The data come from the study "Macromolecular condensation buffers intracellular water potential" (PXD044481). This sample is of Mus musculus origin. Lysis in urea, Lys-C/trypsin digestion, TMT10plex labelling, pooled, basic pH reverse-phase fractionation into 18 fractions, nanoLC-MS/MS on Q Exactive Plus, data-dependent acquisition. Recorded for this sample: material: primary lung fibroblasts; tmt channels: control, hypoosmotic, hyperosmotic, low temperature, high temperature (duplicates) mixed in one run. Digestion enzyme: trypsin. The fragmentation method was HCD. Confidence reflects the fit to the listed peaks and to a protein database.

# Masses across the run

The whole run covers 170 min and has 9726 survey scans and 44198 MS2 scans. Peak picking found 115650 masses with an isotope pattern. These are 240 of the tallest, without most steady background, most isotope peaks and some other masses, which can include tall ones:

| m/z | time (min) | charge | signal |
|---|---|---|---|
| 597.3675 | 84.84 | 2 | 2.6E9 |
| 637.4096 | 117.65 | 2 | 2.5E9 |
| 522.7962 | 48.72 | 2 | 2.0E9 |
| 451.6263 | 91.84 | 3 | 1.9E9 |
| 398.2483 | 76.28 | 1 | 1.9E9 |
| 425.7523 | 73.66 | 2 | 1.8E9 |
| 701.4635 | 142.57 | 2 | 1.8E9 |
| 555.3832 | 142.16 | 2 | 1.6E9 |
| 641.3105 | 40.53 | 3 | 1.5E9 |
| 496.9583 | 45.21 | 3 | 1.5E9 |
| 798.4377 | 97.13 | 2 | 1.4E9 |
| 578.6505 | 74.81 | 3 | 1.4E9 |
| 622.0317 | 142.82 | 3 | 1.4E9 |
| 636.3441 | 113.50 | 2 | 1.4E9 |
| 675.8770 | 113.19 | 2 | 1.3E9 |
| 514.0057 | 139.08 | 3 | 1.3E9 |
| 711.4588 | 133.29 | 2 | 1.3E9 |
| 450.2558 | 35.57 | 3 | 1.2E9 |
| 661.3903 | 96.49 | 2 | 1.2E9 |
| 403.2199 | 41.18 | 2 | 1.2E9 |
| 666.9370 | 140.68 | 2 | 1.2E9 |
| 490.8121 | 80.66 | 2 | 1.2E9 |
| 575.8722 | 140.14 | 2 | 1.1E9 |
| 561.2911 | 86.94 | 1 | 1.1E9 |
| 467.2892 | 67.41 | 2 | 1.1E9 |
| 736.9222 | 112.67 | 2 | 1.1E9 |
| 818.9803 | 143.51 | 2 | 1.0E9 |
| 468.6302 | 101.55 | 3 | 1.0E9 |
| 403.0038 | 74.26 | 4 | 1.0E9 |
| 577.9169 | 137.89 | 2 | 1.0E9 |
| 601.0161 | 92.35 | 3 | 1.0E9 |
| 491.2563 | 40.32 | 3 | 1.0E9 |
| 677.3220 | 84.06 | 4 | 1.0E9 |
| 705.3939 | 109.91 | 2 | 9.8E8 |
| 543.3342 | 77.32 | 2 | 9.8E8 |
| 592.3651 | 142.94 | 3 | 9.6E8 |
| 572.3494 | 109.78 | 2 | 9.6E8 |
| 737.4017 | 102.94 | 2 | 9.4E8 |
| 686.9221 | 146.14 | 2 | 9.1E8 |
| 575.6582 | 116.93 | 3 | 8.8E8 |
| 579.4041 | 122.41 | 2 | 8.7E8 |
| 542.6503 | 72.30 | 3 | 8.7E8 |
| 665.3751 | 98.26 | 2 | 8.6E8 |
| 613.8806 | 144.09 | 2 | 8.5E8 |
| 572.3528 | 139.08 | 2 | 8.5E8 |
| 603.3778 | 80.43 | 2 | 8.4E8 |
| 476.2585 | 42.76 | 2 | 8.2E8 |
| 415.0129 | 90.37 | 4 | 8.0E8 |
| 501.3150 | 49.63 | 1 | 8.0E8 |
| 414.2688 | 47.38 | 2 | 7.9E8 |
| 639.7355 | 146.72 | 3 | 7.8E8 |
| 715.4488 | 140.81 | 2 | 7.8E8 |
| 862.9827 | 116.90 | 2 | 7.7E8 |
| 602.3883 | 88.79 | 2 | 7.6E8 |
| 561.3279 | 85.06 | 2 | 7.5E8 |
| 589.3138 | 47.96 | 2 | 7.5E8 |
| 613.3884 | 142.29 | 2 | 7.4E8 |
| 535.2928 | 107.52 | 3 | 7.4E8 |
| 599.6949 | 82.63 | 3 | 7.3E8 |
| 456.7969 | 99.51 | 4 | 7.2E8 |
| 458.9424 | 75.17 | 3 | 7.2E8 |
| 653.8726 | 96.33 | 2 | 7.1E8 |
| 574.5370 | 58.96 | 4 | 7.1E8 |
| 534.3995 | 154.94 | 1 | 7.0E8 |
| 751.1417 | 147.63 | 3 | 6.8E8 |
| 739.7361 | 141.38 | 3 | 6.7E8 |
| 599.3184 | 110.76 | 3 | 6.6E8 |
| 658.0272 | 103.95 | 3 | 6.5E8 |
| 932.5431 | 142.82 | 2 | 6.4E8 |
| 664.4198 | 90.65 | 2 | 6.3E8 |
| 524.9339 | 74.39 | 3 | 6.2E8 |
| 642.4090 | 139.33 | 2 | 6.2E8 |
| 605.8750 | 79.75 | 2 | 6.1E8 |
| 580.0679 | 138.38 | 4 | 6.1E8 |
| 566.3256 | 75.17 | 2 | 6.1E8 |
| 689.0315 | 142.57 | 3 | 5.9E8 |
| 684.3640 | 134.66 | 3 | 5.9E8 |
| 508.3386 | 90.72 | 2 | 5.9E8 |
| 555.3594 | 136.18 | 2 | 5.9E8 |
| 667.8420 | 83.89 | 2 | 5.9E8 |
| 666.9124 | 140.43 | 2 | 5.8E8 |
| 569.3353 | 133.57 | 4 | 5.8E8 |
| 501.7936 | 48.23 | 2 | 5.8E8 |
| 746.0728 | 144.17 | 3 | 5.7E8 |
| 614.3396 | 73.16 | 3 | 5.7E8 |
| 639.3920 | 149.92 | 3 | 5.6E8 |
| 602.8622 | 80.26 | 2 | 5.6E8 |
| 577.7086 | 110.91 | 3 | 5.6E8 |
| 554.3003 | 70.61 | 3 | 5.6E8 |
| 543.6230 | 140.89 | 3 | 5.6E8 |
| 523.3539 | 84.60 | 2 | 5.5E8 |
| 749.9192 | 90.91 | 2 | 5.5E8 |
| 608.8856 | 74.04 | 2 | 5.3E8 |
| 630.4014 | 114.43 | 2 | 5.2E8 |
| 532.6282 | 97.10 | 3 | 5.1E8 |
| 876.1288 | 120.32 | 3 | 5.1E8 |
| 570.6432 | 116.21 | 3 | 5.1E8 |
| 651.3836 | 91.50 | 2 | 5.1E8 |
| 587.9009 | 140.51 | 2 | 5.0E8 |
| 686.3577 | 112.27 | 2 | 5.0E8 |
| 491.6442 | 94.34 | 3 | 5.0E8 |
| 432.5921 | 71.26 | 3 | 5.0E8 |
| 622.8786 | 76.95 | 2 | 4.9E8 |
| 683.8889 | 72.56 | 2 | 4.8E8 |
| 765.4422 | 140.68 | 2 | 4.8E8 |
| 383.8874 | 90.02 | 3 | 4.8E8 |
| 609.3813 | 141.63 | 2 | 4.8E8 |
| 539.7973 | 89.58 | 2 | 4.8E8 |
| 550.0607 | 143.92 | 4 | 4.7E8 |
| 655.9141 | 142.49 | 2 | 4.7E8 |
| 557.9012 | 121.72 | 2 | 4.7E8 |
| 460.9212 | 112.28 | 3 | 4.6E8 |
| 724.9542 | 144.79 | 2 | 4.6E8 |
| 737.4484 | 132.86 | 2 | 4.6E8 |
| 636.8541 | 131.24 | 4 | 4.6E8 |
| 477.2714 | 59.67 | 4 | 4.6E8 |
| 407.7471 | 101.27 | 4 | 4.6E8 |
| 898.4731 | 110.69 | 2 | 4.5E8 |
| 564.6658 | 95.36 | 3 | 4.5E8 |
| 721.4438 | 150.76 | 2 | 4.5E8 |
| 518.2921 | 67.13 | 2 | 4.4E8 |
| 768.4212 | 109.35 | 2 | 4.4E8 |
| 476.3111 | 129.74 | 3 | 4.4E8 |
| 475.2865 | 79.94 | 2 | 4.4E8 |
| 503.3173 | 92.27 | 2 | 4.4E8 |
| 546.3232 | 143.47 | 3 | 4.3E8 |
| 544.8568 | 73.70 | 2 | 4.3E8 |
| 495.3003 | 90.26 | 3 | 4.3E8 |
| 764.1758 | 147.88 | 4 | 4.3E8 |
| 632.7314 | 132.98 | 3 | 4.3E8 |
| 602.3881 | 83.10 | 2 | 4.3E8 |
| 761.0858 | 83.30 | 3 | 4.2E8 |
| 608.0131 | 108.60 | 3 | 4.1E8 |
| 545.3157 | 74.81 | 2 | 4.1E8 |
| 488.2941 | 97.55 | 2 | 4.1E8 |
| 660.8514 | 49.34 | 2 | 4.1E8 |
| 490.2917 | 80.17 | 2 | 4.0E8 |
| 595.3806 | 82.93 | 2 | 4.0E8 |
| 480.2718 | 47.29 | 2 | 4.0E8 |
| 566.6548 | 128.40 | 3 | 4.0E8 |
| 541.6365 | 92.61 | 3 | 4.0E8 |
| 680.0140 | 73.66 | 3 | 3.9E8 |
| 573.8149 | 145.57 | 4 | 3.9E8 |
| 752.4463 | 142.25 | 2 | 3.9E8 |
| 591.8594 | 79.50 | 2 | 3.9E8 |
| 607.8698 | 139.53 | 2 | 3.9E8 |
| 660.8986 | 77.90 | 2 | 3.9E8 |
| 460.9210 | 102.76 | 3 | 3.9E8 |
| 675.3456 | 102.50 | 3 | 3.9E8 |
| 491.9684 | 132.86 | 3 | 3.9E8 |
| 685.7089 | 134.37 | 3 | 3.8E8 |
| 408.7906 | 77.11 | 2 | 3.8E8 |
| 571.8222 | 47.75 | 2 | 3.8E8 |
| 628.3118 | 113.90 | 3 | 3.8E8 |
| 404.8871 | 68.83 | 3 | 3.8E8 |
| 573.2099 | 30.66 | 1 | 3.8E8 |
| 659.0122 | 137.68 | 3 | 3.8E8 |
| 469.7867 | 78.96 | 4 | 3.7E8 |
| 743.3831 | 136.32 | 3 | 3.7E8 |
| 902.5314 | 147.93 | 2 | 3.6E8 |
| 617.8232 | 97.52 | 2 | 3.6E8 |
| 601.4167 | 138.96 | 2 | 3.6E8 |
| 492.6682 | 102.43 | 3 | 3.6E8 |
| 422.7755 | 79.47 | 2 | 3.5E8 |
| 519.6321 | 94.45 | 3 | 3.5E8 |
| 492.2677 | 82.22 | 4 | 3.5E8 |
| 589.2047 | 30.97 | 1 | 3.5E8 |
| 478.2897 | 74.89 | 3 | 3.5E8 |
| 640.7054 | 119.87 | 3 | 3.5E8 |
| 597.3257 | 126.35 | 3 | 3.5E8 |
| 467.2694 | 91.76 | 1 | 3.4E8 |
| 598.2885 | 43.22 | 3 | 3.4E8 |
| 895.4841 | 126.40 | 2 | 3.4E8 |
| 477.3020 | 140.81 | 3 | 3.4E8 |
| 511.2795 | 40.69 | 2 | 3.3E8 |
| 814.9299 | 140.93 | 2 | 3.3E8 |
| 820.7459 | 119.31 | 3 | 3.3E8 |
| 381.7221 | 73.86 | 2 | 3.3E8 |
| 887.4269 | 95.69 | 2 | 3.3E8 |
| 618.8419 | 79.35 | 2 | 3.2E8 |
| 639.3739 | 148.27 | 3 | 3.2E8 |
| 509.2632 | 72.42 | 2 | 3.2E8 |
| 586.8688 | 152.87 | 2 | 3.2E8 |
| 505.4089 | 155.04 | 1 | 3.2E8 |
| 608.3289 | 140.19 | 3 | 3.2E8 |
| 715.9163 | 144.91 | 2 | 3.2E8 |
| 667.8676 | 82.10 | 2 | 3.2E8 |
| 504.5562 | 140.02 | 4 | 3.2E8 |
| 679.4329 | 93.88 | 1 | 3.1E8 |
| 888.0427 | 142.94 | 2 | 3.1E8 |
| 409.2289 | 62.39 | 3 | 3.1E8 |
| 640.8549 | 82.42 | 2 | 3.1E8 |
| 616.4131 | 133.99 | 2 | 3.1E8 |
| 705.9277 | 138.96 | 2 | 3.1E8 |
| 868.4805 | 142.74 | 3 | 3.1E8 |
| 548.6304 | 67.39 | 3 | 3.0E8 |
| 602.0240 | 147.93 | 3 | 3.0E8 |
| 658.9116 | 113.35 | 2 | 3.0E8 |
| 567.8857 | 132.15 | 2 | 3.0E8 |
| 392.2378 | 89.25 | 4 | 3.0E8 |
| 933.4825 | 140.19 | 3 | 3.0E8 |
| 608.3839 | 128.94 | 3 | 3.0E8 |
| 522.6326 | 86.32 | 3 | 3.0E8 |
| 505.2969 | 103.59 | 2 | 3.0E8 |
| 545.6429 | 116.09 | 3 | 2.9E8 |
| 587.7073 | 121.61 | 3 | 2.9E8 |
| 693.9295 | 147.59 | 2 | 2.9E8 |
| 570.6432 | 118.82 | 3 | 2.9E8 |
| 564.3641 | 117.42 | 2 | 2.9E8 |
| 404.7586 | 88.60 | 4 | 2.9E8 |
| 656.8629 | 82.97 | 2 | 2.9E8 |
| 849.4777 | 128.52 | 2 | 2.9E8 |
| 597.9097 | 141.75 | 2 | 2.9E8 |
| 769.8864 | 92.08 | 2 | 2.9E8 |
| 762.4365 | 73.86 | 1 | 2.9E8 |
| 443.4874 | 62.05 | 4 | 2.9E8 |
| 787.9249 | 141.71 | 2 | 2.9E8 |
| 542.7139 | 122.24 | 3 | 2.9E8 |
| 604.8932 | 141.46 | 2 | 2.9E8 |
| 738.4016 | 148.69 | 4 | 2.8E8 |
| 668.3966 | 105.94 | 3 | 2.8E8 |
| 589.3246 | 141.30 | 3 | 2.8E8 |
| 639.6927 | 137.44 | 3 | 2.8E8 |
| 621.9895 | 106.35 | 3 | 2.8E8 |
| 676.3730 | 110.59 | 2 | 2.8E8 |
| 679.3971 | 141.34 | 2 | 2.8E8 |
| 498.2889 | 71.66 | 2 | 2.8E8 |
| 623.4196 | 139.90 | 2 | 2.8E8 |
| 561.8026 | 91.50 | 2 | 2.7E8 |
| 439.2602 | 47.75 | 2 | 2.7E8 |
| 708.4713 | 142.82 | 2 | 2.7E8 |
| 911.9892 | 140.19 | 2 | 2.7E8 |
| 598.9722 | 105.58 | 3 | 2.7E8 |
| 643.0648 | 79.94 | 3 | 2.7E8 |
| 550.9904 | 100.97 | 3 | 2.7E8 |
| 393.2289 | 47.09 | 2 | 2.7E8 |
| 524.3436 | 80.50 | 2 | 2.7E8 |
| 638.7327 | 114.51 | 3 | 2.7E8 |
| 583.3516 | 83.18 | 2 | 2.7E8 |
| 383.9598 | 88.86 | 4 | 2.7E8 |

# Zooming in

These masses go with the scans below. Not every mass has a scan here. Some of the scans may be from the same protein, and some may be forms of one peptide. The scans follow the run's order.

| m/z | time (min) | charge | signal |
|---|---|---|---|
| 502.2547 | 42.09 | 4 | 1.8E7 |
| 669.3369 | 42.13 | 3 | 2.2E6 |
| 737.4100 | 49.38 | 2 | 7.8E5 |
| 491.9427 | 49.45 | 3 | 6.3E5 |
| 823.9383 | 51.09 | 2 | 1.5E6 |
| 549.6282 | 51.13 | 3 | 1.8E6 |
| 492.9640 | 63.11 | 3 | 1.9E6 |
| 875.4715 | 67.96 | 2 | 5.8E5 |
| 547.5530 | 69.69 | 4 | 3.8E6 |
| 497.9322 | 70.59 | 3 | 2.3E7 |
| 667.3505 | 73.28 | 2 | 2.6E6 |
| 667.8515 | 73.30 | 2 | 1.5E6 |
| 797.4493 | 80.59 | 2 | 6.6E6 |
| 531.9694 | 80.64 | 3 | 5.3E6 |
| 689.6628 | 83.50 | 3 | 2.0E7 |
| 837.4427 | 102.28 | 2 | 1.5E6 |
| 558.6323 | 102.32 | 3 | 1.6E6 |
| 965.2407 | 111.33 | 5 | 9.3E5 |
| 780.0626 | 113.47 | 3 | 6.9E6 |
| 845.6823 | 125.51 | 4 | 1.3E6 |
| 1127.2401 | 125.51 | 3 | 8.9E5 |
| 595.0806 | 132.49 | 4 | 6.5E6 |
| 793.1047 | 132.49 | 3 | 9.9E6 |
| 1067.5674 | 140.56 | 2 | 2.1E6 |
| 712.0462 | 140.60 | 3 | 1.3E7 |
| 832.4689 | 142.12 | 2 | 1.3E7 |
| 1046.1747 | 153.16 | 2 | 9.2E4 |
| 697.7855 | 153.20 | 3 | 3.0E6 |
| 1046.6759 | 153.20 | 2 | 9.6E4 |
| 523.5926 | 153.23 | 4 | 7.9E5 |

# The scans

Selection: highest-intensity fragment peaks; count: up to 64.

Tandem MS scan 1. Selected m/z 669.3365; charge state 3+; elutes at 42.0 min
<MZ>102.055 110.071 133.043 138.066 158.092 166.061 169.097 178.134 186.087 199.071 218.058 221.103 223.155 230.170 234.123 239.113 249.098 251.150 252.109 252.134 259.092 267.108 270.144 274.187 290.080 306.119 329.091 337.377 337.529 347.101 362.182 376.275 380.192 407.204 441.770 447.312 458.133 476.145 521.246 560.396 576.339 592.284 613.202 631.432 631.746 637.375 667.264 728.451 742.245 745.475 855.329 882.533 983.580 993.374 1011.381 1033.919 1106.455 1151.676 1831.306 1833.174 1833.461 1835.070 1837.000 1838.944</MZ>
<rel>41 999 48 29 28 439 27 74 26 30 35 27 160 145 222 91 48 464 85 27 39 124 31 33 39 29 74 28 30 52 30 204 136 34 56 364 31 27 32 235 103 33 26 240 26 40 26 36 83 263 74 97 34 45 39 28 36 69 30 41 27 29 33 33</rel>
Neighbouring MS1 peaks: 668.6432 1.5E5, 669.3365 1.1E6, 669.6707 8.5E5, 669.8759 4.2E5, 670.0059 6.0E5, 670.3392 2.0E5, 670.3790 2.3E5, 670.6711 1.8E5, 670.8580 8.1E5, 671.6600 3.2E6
Hits: {"IHEGC[Carbamidomethyl]EEPATHNALAK[TMT6plex]": "99%"}
Protein: Clathrin heavy chain 1 (Cltc, Q68FD5)
Fragment assignments:
ion	m/z
immonium H	110.07
b2	251.15
y2	447.31
y5	745.48
y4	631.43
y3	560.40
y1	376.28
a2	223.16
tag ion	230.17
b3	380.19
internal-HE	267.11
y9(2+)	576.34
y6	882.53
internal-TH	239.11
internal-HN	252.11
internal-EGC[Carbamidomethyl]-H2O	329.09
b7	855.33
y9	1151.68
y6(2+)	441.77
internal-EGC[Carbamidomethyl]	347.10
internal-HE-H2O	249.10
immonium C(cam)	133.04
immonium E	102.06
internal-EE	259.09
internal-C[Carbamidomethyl]E	290.08
y5-NH3	728.45
b10-H2O	1106.46
internal-GC[Carbamidomethyl]	218.06
internal-PATH	407.20
y7	983.58
internal-PATHNA	592.28
internal-PATHN	521.25
internal-PAT	270.14
b3-H2O	362.18
internal-NA-CO	158.09
internal-EGC[Carbamidomethyl]E	476.15
internal-TH-H2O	221.10
internal-PAT-H2O	252.13
internal-PA	169.10
internal-NA	186.09

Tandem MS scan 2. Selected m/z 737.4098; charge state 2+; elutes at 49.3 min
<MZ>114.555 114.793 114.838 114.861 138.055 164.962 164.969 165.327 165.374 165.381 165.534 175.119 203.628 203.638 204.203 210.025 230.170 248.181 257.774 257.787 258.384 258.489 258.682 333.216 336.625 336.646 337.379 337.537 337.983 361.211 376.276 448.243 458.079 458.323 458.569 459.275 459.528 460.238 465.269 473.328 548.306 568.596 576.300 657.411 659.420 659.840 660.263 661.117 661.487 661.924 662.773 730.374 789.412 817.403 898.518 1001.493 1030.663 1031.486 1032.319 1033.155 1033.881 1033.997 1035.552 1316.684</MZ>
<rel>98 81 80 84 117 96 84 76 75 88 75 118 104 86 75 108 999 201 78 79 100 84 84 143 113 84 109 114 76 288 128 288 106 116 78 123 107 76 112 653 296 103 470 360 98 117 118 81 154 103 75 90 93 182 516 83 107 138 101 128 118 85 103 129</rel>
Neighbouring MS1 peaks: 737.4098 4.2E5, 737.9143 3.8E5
Hits: {"[TMT6plex]-MSQPGSPSPK[TMT6plex]": "99%"}
Protein: Chromodomain-helicase-DNA-binding protein 4 (Chd4, Q6PDQ2)
Fragment assignments:
ion	m/z
tag ion	230.17
y2	473.33
y7	898.52
b3	576.30
y4	657.41
a3	548.31
b1	361.21
b2	448.24
b6	817.40
a1	333.22
y1	376.28
a6	789.41
b5	730.37
b8	1001.49

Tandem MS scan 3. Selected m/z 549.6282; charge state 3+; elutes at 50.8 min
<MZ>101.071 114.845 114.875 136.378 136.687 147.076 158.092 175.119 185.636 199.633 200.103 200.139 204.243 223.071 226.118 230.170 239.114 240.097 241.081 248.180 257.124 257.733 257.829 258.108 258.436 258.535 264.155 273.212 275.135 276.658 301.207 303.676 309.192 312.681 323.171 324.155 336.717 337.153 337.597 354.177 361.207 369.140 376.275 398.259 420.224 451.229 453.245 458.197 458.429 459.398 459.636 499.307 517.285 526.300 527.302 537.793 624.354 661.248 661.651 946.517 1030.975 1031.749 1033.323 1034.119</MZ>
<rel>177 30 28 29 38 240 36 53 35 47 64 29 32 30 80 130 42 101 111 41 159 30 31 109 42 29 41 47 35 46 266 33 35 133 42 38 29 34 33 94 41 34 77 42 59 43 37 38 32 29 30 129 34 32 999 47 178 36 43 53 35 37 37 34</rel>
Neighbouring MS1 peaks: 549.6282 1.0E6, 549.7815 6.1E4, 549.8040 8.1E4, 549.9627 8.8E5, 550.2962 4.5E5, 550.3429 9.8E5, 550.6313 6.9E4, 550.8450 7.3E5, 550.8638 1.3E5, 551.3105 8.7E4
Hits: {"[TMT6plex]-APEPPPQQVAQQQ": "99%"}
Protein: Chromodomain-helicase-DNA-binding protein 4 (Chd4, Q6PDQ2)
Fragment assignments:
ion	m/z
b3	527.30
b1	301.21
y1	147.08
b4	624.35
immonium Q	101.07
y2-H2O	257.12
tag ion	230.17
a3	499.31
y2-NH3	258.11
internal-PQQ	354.18
internal-PQ	226.12
internal-AQ	200.10
internal-PPPQ	420.22
b7	946.52
a1	273.21
internal-PPQQ	451.23
b2	398.26
internal-PPQ	323.17
internal-PEP	324.16
internal-PQQV	453.25
y2	275.14

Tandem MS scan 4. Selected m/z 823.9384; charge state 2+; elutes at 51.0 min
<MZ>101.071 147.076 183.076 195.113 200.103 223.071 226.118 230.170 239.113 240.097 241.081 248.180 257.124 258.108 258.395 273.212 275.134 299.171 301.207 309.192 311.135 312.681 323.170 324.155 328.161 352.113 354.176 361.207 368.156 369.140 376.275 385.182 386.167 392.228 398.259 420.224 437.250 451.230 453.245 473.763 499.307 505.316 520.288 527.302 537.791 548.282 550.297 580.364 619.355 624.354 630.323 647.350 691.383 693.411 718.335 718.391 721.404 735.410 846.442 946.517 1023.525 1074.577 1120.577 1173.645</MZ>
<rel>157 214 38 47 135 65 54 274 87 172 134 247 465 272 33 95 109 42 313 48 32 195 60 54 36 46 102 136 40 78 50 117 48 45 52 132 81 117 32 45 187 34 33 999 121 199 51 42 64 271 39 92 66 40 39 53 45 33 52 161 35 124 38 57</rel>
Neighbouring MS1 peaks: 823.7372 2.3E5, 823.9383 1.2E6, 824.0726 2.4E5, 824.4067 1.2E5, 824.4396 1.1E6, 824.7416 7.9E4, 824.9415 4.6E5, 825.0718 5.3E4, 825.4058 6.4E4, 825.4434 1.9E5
Same neutral mass as scan 3, in a different charge state and at about the same time. The peaks in common include that scan's b1, b2, b3, b4, b7, y1 and y2.
Hits: {"[TMT6plex]-APEPPPQQVAQQQ": "99%"}
Protein: Chromodomain-helicase-DNA-binding protein 4 (Chd4, Q6PDQ2)
Fragment assignments:
ion	m/z
b3	527.30
y2-H2O	257.12
b1	301.21
tag ion	230.17
y2-NH3	258.11
b4	624.35
y1	147.08
internal-PPPQQ	548.28
a3	499.31
b7	946.52
immonium Q	101.07
internal-AQ	200.10
internal-PPPQ	420.22
b8	1074.58
internal-PPQQ	451.23
y3-H2O	385.18
y2	275.13
internal-PQQ	354.18
a1	273.21
internal-PPPQQV	647.35
internal-PPQ	323.17
b9	1173.65
internal-PQ	226.12
internal-PEP	324.16
b2	398.26
internal-PPQQV	550.30
y3-NH3	386.17
internal-PP	195.11
b5	721.40
internal-QVA	299.17
a5	693.41
y10	1120.58
internal-AQQ	328.16
y9	1023.53
internal-PQQV	453.25

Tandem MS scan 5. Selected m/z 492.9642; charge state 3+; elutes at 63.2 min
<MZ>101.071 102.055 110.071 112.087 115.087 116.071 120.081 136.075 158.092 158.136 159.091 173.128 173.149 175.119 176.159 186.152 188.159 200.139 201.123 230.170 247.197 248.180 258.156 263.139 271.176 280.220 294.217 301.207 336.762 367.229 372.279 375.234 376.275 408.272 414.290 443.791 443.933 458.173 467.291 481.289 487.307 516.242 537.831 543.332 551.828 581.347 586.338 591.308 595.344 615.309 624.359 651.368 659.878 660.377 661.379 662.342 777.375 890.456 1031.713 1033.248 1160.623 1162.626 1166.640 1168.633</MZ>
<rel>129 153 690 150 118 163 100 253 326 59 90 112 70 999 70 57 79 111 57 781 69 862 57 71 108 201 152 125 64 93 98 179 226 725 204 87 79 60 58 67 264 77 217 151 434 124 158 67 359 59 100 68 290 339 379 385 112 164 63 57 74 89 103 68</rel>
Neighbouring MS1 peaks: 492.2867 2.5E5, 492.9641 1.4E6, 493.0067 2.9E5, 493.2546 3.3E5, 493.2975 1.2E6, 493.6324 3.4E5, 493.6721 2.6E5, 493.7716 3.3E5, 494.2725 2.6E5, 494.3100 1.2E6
Hits: {"[TMT6plex]-K[TMT6plex]LDASESLR": "99%"}
Protein: Clathrin heavy chain 1 (Cltc, Q68FD5)
Fragment assignments:
ion	m/z
y1	175.12
tag ion	230.17
b3(2+)	408.27
b6(2+)	551.83
y6	662.34
b7(2+)	595.34
y1-NH3	158.09
b5(2+)	487.31
y3	375.23
y8	890.46
b7-H2O(2+)	586.34
immonium E	102.06
b1(2+)	294.22
immonium R-NH3	112.09
y7	777.38
y2-NH3	271.18
b4(2+)	443.79
y5	591.31

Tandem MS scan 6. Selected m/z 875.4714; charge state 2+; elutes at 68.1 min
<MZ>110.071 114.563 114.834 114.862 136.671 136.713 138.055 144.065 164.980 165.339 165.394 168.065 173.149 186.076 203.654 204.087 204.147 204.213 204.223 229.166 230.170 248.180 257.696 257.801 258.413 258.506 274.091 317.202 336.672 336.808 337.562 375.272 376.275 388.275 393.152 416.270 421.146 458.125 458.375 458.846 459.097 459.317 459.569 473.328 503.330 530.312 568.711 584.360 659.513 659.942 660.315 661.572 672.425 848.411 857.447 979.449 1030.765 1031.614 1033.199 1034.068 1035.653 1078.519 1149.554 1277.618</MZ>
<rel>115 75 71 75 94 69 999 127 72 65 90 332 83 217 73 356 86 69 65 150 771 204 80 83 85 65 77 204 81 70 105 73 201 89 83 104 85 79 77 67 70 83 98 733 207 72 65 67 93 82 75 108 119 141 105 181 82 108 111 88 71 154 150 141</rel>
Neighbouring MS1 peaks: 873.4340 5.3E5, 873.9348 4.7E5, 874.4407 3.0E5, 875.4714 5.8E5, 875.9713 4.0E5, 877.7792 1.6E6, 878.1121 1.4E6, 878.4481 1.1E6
Hits: {"[TMT6plex]-SVNC[Carbamidomethyl]GTMVAQPK[TMT6plex]": "99%"}
Protein: Septin (Septin7, E9Q1G8)
Fragment assignments:
ion	m/z
tag ion	230.17
y2	473.33
b1	317.20
y1	376.28
b7	979.45
b8	1078.52
b9	1149.55
b10	1277.62
b6	848.41
y4	672.43
b2	416.27
a2	388.28
b3	530.31
y3-NH3	584.36

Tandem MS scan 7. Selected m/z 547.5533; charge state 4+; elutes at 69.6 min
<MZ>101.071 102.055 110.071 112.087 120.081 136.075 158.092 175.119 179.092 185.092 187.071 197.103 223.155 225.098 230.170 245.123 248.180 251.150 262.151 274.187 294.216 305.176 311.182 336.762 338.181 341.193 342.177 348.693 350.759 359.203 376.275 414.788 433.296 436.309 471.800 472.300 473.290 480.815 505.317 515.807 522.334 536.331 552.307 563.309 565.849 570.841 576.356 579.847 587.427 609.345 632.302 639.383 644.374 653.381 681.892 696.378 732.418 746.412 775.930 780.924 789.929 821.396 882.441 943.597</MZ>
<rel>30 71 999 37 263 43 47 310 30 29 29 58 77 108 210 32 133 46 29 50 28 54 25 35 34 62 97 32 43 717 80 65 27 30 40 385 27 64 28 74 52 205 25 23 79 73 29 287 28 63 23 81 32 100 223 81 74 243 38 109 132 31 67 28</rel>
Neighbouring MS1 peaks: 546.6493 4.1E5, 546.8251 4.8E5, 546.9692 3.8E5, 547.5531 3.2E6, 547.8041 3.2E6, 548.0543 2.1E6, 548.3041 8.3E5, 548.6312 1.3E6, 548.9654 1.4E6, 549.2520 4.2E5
Hits: {"[TMT6plex]-K[TMT6plex]IQDQSFGESHIPSR": "99%"}
Protein: Phosphatase and actin regulator 4 (Phactr4, Q501J7)
Fragment assignments:
ion	m/z
immonium H	110.07
y3	359.20
b4(2+)	472.30
y1	175.12
b6(2+)	579.85
immonium F	120.08
b9(2+)	746.41
b8(2+)	681.89
tag ion	230.17
b5(2+)	536.33
b10(2+)	789.93
b10-H2O(2+)	780.92
internal-SH	225.10
b7(2+)	653.38
y3-NH3	342.18
y6	696.38
internal-HI-CO	223.16
b6-H2O(2+)	570.84
immonium E	102.06
y8	882.44
b3(2+)	414.79
y5	609.35
y3-H2O	341.19
internal-SH-CO	197.10
y5(2+)	305.18
y1-NH3	158.09
internal-HI	251.15
b2(2+)	350.76
immonium R-NH3	112.09
internal-SHI	338.18
y2-NH3	245.12
b7-H2O(2+)	644.37
y6(2+)	348.69
immonium Q	101.07
internal-PS	185.09
internal-GE	187.07
y2	262.15
b1	587.43
b1(2+)	294.22
b4	943.60

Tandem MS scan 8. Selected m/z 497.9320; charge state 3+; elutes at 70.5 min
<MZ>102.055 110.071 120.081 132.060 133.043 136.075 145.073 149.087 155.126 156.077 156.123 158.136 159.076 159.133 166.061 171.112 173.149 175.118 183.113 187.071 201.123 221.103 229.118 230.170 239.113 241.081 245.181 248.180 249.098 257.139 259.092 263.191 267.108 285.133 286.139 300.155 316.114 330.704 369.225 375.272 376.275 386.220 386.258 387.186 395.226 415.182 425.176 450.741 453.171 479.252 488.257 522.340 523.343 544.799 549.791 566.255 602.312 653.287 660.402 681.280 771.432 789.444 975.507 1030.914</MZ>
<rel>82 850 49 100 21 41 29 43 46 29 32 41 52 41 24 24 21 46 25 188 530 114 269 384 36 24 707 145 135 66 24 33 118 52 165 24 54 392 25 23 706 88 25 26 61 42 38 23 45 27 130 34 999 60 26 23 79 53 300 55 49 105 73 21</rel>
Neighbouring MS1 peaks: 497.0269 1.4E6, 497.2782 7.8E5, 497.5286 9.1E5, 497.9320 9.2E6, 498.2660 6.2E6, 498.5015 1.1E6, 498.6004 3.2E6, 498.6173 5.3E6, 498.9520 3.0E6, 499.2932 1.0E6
Hits: not identified

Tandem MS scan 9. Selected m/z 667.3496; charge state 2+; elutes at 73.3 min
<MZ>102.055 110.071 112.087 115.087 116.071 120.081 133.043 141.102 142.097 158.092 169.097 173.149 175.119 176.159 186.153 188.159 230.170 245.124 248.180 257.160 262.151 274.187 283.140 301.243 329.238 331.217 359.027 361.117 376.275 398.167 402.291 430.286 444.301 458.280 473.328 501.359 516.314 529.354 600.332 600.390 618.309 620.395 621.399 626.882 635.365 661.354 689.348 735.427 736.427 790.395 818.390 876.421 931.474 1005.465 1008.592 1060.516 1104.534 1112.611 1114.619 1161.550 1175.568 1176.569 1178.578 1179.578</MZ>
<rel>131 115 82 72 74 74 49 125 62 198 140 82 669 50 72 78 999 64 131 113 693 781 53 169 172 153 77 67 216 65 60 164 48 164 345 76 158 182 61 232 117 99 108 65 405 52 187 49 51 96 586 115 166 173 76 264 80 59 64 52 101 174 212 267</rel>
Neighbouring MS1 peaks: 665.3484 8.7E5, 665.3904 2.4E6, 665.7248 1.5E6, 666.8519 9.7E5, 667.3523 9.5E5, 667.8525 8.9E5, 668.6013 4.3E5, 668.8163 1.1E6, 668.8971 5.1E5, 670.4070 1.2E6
Hits: {"[TMT6plex]-VEC[Carbamidomethyl]AEIEVR": "99%"}
Protein: Isoform 2 of GA-binding protein subunit beta-1 (Gabpb1, Q00420-2) (or a close relative)
Fragment assignments:
ion	m/z
tag ion	230.17
y2	274.19
y1	175.12
b5	818.39
b7	1060.52
y1-NH3	158.09
b4	689.35
y8	1005.47
b1	329.24
a1	301.24
b6	931.47
a2	430.29
b2	458.28
y4	516.31
immonium E	102.06
b3	618.31
y7	876.42
y2-NH3	257.16
a5	790.40
immonium R-NH3	112.09
internal-EC[Carbamidomethyl]A	361.12
a4	661.35
immonium C(cam)	133.04

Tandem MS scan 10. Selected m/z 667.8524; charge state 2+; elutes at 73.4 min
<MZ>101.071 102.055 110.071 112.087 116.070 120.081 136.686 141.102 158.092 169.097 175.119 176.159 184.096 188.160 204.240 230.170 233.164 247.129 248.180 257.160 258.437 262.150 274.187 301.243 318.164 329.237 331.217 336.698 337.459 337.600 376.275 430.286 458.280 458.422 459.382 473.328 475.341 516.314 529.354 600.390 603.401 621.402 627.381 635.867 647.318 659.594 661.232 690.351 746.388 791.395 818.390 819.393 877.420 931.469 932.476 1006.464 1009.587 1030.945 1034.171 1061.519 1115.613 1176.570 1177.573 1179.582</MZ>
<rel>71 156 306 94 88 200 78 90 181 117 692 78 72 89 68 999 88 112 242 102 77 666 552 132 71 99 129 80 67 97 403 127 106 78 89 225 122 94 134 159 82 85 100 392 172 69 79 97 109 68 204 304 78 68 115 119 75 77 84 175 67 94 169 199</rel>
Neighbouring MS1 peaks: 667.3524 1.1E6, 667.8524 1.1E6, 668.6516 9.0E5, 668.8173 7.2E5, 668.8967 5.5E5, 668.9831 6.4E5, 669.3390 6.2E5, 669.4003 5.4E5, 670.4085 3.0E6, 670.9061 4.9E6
Hits: {"[TMT6plex]-VEC[Carbamidomethyl]AEIEVR picked at isotope +1": "99%"}
Protein: Isoform 2 of GA-binding protein subunit beta-1 (Gabpb1, Q00420-2) (or a close relative)
Fragment assignments:
ion	m/z
tag ion	230.17
y1	175.12
y2	274.19
b5 isotope	819.39
b5	818.39
y1-NH3	158.09
immonium E	102.06
a1	301.24
a2	430.29
b6 isotope	932.48
b2	458.28
y2-NH3	257.16
b1	329.24
immonium R-NH3	112.09
y4	516.31
b6	931.47

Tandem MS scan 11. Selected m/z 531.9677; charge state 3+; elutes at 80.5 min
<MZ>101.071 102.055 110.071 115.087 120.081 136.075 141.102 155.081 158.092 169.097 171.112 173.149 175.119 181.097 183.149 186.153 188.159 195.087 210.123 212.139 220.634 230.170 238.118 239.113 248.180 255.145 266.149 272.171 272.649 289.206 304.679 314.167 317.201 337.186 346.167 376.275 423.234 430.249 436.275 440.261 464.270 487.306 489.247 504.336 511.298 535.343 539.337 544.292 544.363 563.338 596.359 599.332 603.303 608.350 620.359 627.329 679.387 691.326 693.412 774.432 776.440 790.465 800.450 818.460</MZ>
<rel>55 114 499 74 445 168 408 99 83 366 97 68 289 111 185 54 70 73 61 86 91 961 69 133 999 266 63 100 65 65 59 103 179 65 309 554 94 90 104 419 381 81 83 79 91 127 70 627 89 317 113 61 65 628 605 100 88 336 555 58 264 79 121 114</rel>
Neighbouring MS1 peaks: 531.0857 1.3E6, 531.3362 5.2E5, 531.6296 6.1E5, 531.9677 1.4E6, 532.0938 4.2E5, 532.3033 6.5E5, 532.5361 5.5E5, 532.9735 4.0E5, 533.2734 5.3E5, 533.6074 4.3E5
Hits: {"[TMT6plex]-SFVGPTPAPAPAPR": "99%"}
Protein: Phosphatase and actin regulator 4 (Phactr4, Q501J7)
Fragment assignments:
ion	m/z
tag ion	230.17
y6	608.35
b4	620.36
immonium F	120.08
y4	440.26
b2	464.27
b3	563.34
y1	175.12
y2-NH3	255.15
y8	776.44
b1	317.20
a3	535.34
b6-H2O	800.45
b6	818.46
a2	436.28
y2	272.17
y4-NH3	423.23
y5	511.30
y4(2+)	220.63
y7	679.39
y1-NH3	158.09
a6	790.47
a1	289.21
internal-PAPA	337.19
internal-PAP	266.15
y6(2+)	304.68
Likely interfering peptide: [TMT6plex]-EANM[Oxidation]PLPGYK[TMT6plex] [z=3] - y1 376.28, b2 430.25, y2 539.34, b3 544.29, y3 596.36, b4 691.33, y4 693.41

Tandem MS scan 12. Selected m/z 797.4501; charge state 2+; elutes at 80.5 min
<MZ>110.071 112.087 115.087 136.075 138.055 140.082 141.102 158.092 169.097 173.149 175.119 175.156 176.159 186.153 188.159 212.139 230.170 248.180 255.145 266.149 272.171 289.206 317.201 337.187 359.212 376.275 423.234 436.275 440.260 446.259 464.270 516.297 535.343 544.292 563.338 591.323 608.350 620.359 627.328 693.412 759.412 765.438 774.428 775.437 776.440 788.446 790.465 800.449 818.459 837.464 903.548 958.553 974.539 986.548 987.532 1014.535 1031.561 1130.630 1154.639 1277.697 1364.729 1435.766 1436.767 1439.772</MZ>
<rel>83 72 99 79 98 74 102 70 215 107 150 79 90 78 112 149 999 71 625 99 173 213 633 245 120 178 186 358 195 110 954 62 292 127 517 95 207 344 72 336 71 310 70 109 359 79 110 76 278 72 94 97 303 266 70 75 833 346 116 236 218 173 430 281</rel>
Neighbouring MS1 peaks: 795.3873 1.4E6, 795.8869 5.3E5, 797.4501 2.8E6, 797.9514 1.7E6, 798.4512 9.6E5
Same neutral mass as scan 11, in a different charge state and at about the same time. The peaks in common include that scan's b3, b4, b6, y1, y2, y4, y6 and y8.
Hits: {"[TMT6plex]-SFVGPTPAPAPAPR": "99%"}
Protein: Phosphatase and actin regulator 4 (Phactr4, Q501J7)
Fragment assignments:
ion	m/z
tag ion	230.17
b2	464.27
y11	1031.56
b1	317.20
y2-NH3	255.15
b3	563.34
y8	776.44
a2	436.28
y12	1130.63
b4	620.36
y10	974.54
a3	535.34
b6	818.46
b8	986.55
internal-PAPA	337.19
y13	1277.70
internal-PA	169.10
a1	289.21
y6	608.35
y4	440.26
y4-NH3	423.23
y2	272.17
y1	175.12
b10	1154.64
a6	790.47
b2-H2O	446.26
internal-PA-CO	141.10
internal-PAP	266.15
a8	958.55
y6-NH3	591.32
precursor-H2O(2+)	788.45
b6-H2O	800.45
y11-NH3	1014.54
immonium R-NH3	112.09
y8-NH3	759.41
y1-NH3	158.09

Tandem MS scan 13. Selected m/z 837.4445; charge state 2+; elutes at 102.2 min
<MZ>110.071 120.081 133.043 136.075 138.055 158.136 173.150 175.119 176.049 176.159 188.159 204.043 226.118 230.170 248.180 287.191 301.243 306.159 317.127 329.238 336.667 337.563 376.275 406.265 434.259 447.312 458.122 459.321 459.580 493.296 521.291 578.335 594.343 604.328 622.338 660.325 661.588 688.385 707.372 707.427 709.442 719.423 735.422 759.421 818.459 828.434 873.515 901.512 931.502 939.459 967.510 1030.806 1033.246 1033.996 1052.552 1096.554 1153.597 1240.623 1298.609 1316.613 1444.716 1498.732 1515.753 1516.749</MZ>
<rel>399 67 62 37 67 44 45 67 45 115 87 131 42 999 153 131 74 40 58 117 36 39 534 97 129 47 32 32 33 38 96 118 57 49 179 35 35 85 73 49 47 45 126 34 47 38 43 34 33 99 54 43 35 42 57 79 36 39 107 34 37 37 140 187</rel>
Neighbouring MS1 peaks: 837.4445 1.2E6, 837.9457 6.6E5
Hits: {"[TMT6plex]-GFSTLTMESDK[TMT6plex]": "99%"}
Protein: Clathrin heavy chain 1 (Cltc, Q68FD5)
Fragment assignments:
ion	m/z
tag ion	230.17
y1	376.28
b4	622.34
b1	287.19
b2	434.26
b5	735.42
y3	578.34
b10	1298.61
y6	939.46
a2	406.27
b3	521.29
b8	1096.55
y4	707.37
immonium F	120.08
a4	594.34
y7	1052.55
b7	967.51
b4-H2O	604.33
a5	707.43
b6-H2O	818.46
y9	1240.62
a3	493.30
precursor-H2O(2+)	828.43
y8	1153.60

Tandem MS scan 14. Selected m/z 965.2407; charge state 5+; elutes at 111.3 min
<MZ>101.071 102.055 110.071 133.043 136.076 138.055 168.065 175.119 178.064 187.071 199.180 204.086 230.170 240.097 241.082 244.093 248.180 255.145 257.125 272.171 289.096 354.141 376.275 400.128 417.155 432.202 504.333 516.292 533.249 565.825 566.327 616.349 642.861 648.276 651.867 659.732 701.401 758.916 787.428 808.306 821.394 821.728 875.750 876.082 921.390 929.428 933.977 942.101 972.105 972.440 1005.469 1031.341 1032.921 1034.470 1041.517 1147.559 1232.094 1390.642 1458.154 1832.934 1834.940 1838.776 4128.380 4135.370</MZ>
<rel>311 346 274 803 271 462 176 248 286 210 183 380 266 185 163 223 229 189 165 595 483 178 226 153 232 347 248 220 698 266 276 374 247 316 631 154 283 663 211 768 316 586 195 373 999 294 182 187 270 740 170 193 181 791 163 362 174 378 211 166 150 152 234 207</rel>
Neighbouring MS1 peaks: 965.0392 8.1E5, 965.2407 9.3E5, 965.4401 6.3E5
Hits: {"[TMT6plex]-K[TMT6plex]GEEEVTAVDGYETDHQDYC[Carbamidomethyl]EVC[Carbamidomethyl]QQGGEIILC[Carbamidomethyl]DTC[Carbamidomethyl]PR picked at isotope +3": "70%", "[TMT6plex]-K[TMT6plex]GEEEVTAVDGYETDHQ[Deamidated]DYC[Carbamidomethyl]EVC[Carbamidomethyl]QQGGEIILC[Carbamidomethyl]DTC[Carbamidomethyl]PR picked at isotope +2": "25%"}
Deamidation and a 13C precursor both add about 1 Da.
Protein: Chromodomain-helicase-DNA-binding protein 4 (Chd4, Q6PDQ2)
Fragment assignments (best match):
ion	m/z
y7	921.39
immonium C(cam)	133.04
y8	1034.47
y6	808.31
b21(3+) isotope	972.44
y4	533.25
b10(2+)	758.92
b8(2+)	651.87
y2	272.17
b18(3+) isotope	821.73
internal-C[Carbamidomethyl]Q	289.10
y12	1390.64
b7(2+)	616.35
b19(3+) isotope	876.08
y9	1147.56
y3	432.20
immonium E	102.06
y5	648.28
b18(3+)	821.39
immonium Q	101.07
b9(2+)	701.40
b6(2+) isotope	566.33
immonium H	110.07
immonium Y	136.08
b21(3+)	972.11
tag ion	230.17
b6(2+)	565.83
y1	175.12
b8-H2O(2+)	642.86
internal-C[Carbamidomethyl]QQ	417.16
internal-QD	244.09
b5(2+)	516.29
b11(2+)	787.43
internal-GE	187.07
b19(3+)	875.75
y2-NH3	255.15
internal-TDH	354.14
internal-QQ	257.13
b15(2+)	1041.52

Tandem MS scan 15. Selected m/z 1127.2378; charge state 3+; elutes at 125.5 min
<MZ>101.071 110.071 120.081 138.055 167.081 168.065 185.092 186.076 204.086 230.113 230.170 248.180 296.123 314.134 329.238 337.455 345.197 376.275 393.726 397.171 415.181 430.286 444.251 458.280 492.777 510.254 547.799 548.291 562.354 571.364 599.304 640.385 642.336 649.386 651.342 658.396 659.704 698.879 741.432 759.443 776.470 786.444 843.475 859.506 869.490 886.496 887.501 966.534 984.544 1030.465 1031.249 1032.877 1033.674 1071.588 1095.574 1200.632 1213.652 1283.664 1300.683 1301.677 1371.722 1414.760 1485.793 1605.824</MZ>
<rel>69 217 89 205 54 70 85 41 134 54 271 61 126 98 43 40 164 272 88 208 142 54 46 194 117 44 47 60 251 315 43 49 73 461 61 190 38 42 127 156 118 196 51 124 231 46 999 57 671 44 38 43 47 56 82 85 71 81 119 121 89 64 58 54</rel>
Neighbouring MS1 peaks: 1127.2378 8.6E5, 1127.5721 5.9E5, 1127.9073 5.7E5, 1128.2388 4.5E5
Hits: {"[TMT6plex]-DLLSTQPSETLASSDSFASTQPTHSWK[TMT6plex]": "99%"}
Protein: Survival of motor neuron-related-splicing factor 30 (Smndc1, Q8BGT7)
Fragment assignments:
ion	m/z
b6	887.50
y3	649.39
b3	571.36
y1	376.28
tag ion	230.17
y2	562.35
b6-H2O	869.49
immonium H	110.07
y4	786.44
b2	458.28
b4	658.40
b1	345.20
b5	759.44
internal-PSET	415.18
b5-H2O	741.43
internal-PSE-H2O	296.12
a6	859.51
b10	1301.68
y9	1300.68
y6(2+)	492.78
internal-PSE	314.13
immonium F	120.08
y10	1371.72
y4(2+)	393.73
b9	1200.63
internal-PS	185.09
y7-NH3	1095.57
b10-H2O	1283.66
y9-NH3(2+)	642.34
y8	1213.65
immonium Q	101.07
b11	1414.76
y7-NH3(2+)	548.29
b12	1485.79
b8	1071.59
y12	1605.82
internal-PS-H2O	167.08
a2	430.29
internal-TQ	230.11
b4-H2O	640.39
y7-H2O(2+)	547.80
y5(2+)	444.25
internal-PSETLA	599.30

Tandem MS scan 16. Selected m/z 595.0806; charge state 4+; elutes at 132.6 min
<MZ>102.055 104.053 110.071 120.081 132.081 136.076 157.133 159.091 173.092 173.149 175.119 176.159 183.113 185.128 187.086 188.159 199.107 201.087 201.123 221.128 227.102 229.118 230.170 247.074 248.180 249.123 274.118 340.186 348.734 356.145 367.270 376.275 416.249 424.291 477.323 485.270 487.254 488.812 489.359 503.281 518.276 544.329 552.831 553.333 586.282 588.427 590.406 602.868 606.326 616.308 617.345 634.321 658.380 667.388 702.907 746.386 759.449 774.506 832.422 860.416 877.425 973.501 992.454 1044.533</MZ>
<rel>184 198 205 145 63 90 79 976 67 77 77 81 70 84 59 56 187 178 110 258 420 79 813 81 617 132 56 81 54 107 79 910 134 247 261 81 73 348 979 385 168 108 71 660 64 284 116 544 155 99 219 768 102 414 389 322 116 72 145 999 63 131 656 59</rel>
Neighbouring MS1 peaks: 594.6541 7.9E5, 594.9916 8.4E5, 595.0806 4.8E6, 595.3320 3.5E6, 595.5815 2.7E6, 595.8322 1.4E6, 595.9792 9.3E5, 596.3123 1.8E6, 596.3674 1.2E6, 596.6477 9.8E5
Hits: {"[TMT6plex]-WSMPELAEVEENK[TMT6plex]K[TMT6plex]": "99%"}
Protein: Chromodomain-helicase-DNA-binding protein 4 (Chd4, Q6PDQ2)
Fragment assignments:
ion	m/z
b5	860.42
immonium W	159.09
y1	376.28
tag ion	230.17
b3	634.32
y5(2+)	553.33
y6(2+)	602.87
internal-PE	227.10
y7(2+)	667.39
y8(2+)	702.91
b2	503.28
y4(2+)	488.81
y3(2+)	424.29
immonium M	104.05
internal-PE-CO	199.11
immonium E	102.06
internal-AE	201.09
a3	606.33
a5	832.42
b1	416.25
b6	973.50
y9(2+)	759.45
internal-EV-CO	201.12
y5-H2O(2+)	544.33
y7-H2O(2+)	658.38
b3-H2O	616.31
internal-LA	185.13
internal-PEL	340.19
b2-H2O	485.27
y2(2+)	367.27
internal-EV	229.12
internal-LA-CO	157.13
internal-AE-CO	173.09
b7	1044.53

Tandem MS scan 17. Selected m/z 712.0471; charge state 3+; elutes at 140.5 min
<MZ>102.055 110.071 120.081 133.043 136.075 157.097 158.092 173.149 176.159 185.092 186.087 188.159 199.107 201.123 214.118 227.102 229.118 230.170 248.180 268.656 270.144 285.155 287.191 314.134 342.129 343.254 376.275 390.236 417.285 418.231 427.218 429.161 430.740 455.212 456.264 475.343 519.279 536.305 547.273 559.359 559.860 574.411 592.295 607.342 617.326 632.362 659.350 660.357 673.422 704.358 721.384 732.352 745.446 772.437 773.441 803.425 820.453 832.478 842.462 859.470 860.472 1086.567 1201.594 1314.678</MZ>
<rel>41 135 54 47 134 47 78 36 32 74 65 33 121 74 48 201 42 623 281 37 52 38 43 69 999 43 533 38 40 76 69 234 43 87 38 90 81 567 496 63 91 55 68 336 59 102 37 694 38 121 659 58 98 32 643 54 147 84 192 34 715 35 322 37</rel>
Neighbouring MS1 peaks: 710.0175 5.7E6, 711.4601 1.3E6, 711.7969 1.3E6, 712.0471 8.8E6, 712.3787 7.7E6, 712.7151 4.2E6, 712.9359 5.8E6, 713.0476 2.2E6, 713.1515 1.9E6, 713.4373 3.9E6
Hits: {"[TMT6plex]-GMELLSPEDLVNAC[Carbamidomethyl]K[TMT6plex]": "99%"}
Protein: Vacuolar protein-sorting-associated protein 36 (Vps36, Q91XD6)
Fragment assignments:
ion	m/z
internal-PED	342.13
b6	860.47
b4	660.36
y4	721.38
b5	773.44
tag ion	230.17
y2	536.31
y1	376.28
b3	547.27
y3	607.34
b9	1201.59
internal-SPED	429.16
internal-PE	227.10
b6-H2O	842.46
y5	820.45
y4-NH3	704.36
internal-PE-CO	199.11
a4	632.36
a5	745.45
internal-PEDL	455.21
a6	832.48
a3	519.28
internal-NA-CO	158.09
b2	418.23
internal-SP	185.09
internal-LS	201.12
internal-LSPE	427.22
internal-SPE	314.13
internal-NA	186.09
y5-NH3	803.43
internal-VN	214.12
internal-SP-CO	157.10
immonium C(cam)	133.04
b1	287.19
internal-DL	229.12
immonium E	102.06
a2	390.24
internal-VNA	285.16
b10	1314.68
y2(2+)	268.66
b8	1086.57

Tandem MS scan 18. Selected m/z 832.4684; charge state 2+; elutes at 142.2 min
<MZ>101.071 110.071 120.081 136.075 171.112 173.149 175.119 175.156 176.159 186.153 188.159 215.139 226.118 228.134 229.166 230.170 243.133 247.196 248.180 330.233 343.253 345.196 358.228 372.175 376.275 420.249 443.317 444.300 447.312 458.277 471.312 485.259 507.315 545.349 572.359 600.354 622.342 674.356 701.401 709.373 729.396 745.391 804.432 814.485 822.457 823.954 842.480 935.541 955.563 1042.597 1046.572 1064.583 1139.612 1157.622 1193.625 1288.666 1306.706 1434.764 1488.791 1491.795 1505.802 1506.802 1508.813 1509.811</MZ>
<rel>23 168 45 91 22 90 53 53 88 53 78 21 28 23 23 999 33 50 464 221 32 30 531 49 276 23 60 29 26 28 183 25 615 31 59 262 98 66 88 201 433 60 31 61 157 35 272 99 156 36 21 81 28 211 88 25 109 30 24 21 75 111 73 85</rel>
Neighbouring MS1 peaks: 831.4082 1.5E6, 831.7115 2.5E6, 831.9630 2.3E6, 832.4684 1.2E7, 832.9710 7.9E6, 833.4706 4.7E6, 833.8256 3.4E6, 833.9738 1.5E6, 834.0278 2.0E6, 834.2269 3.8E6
Hits: {"[TMT6plex]-QLEELLSDMK[TMT6plex]": "99%"}
Protein: Chromodomain-helicase-DNA-binding protein 4 (Chd4, Q6PDQ2) (or a close relative)
Fragment assignments:
ion	m/z
tag ion	230.17
y2	507.32
b1	358.23
b4	729.40
y1	376.28
b5	842.48
b3	600.35
a1	330.23
b8	1157.62
y4	709.37
b2	471.31
y5	822.46
b6	955.56
y9	1306.71
y6	935.54
y3	622.34
a4	701.40
y8	1193.63
y7	1064.58
a5	814.49
a2	443.32
a3	572.36
internal-LEE	372.18
b7	1042.60
precursor-NH3(2+)	823.95
internal-LE	243.13
b8-H2O	1139.61
b9	1288.67
internal-LEEL	485.26
immonium Q	101.07
y7-H2O	1046.57
internal-LE-CO	215.14

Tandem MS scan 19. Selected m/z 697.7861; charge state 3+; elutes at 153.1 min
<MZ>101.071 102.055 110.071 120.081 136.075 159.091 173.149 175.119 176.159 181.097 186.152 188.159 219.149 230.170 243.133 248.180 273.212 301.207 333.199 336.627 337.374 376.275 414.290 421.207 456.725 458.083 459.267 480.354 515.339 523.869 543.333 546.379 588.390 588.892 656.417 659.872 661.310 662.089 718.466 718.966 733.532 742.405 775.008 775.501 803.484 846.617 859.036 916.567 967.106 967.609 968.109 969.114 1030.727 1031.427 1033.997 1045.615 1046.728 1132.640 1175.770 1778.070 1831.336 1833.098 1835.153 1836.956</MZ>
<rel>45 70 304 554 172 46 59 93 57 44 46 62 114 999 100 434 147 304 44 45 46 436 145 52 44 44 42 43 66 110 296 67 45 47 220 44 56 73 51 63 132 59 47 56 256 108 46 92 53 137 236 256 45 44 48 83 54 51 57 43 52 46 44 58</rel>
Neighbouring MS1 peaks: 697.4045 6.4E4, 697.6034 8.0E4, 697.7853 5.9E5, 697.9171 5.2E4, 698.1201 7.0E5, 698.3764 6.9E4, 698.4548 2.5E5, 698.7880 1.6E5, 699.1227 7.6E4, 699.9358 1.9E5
Hits: {"[TMT6plex]-ALELFLESLLK[TMT6plex]K[TMT6plex]": "99%"}
Protein: Dr1-associated corepressor (Drap1, Q9D6N5)
Fragment assignments:
ion	m/z
tag ion	230.17
immonium F	120.08
y1	376.28
b1	301.21
b3	543.33
b5	803.48
b4	656.42
a1	273.21
b2	414.29
y2	733.53
y5(2+)	523.87
y3	846.62
internal-LE	243.13
b6	916.57
b7	1045.62
immonium E	102.06
a3	515.34
y8(2+) isotope	718.97
y6	1175.77
y5	1046.73
y8(2+)	718.47
b8	1132.64
y6(2+) isotope	588.89
y9(2+)	775.01
y6(2+)	588.39
y4(2+)	480.35

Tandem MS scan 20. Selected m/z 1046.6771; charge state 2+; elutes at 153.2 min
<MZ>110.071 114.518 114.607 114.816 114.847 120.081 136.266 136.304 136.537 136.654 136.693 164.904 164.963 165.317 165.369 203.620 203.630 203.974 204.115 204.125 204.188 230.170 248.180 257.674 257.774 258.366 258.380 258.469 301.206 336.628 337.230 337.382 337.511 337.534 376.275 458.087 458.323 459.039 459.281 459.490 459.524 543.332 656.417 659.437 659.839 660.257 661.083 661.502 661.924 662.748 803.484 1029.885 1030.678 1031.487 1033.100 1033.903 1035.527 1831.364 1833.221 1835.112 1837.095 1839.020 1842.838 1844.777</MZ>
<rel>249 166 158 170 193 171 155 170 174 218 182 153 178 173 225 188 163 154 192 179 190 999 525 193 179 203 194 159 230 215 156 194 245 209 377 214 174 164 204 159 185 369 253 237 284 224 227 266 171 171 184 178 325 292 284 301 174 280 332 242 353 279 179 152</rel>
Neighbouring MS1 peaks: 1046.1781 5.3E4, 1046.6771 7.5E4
Hits: {"[TMT6plex]-ALELFLESLLK[TMT6plex]K[TMT6plex] picked at isotope +1": "70%"}
Protein: Dr1-associated corepressor (Drap1, Q9D6N5), if the peptide is right
Fragment assignments:
ion	m/z
tag ion	230.17
y1	376.28
b3	543.33
b4	656.42
b1	301.21
b5	803.48
immonium F	120.08

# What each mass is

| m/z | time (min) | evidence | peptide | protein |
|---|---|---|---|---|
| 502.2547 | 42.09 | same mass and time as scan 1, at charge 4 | IHEGC[Carbamidomethyl]EEPATHNALAK[TMT6plex] | Cltc |
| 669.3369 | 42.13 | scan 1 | IHEGC[Carbamidomethyl]EEPATHNALAK[TMT6plex] | Cltc |
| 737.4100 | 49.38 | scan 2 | [TMT6plex]-MSQPGSPSPK[TMT6plex] | Chd4 |
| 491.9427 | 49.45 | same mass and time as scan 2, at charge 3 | [TMT6plex]-MSQPGSPSPK[TMT6plex] | Chd4 |
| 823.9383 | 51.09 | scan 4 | [TMT6plex]-APEPPPQQVAQQQ | Chd4 |
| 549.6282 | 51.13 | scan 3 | [TMT6plex]-APEPPPQQVAQQQ | Chd4 |
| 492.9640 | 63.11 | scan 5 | [TMT6plex]-K[TMT6plex]LDASESLR | Cltc |
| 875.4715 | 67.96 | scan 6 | [TMT6plex]-SVNC[Carbamidomethyl]GTMVAQPK[TMT6plex] | Septin7 |
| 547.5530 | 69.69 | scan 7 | [TMT6plex]-K[TMT6plex]IQDQSFGESHIPSR | Phactr4 |
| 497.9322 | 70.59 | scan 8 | no label | - |
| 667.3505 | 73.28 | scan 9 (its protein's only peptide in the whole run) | [TMT6plex]-VEC[Carbamidomethyl]AEIEVR | Gabpb1 (or a close relative) (rests on one peptide) |
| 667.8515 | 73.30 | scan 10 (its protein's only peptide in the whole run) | [TMT6plex]-VEC[Carbamidomethyl]AEIEVR picked at isotope +1 | Gabpb1 (or a close relative) (rests on one peptide) |
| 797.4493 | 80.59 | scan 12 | [TMT6plex]-SFVGPTPAPAPAPR | Phactr4 |
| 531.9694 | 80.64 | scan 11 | [TMT6plex]-SFVGPTPAPAPAPR | Phactr4 |
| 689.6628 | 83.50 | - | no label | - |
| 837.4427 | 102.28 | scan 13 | [TMT6plex]-GFSTLTMESDK[TMT6plex] | Cltc |
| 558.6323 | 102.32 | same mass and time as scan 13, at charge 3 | [TMT6plex]-GFSTLTMESDK[TMT6plex] | Cltc |
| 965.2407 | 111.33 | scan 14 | [TMT6plex]-K[TMT6plex]GEEEVTAVDGYETDHQDYC[Carbamidomethyl]EVC[Carbamidomethyl]QQGGEIILC[Carbamidomethyl]DTC[Carbamidomethyl]PR picked at isotope +3 (uncertain) | Chd4 |
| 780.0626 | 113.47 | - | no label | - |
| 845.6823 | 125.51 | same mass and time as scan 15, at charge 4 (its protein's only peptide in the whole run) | [TMT6plex]-DLLSTQPSETLASSDSFASTQPTHSWK[TMT6plex] | Smndc1 (rests on one peptide) |
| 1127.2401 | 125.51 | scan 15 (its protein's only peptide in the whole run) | [TMT6plex]-DLLSTQPSETLASSDSFASTQPTHSWK[TMT6plex] | Smndc1 (rests on one peptide) |
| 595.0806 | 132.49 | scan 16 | [TMT6plex]-WSMPELAEVEENK[TMT6plex]K[TMT6plex] | Chd4 |
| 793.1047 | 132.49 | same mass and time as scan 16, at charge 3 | [TMT6plex]-WSMPELAEVEENK[TMT6plex]K[TMT6plex] | Chd4 |
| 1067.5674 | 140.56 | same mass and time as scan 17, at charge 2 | [TMT6plex]-GMELLSPEDLVNAC[Carbamidomethyl]K[TMT6plex] | Vps36 |
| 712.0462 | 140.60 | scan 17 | [TMT6plex]-GMELLSPEDLVNAC[Carbamidomethyl]K[TMT6plex] | Vps36 |
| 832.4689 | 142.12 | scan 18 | [TMT6plex]-QLEELLSDMK[TMT6plex] | Chd4 (or a close relative) |
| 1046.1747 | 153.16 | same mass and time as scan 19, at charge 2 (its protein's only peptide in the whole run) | [TMT6plex]-ALELFLESLLK[TMT6plex]K[TMT6plex] | Drap1 (rests on one peptide) |
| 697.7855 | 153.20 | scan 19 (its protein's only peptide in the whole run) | [TMT6plex]-ALELFLESLLK[TMT6plex]K[TMT6plex] | Drap1 (rests on one peptide) |
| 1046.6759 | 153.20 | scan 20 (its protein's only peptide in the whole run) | [TMT6plex]-ALELFLESLLK[TMT6plex]K[TMT6plex] picked at isotope +1 (uncertain) | Drap1, if the peptide is right (rests on one peptide) |
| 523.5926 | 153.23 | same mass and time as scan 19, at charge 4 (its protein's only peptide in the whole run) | [TMT6plex]-ALELFLESLLK[TMT6plex]K[TMT6plex] | Drap1 (rests on one peptide) |

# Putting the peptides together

- Scans 1, 5 and 13: 3 peptides of Clathrin heavy chain 1 (Cltc, Q68FD5). These scans cover residues 26-36, 866-881 and 1612-1620 of its 1675 residues.
- Scans 2, 3, 4, 14, 16 and 18: 5 peptides of Chromodomain-helicase-DNA-binding protein 4 (Chd4, Q6PDQ2). These scans cover residues 347-383, 1509-1532, 1859-1868 and 1903-1915 of its 1915 residues. 1 of the peptides could also come from a close relative.
- Scans 7, 11 and 12: 2 peptides of Phosphatase and actin regulator 4 (Phactr4, Q501J7). These scans cover residues 217-230 and 390-404 of its 694 residues.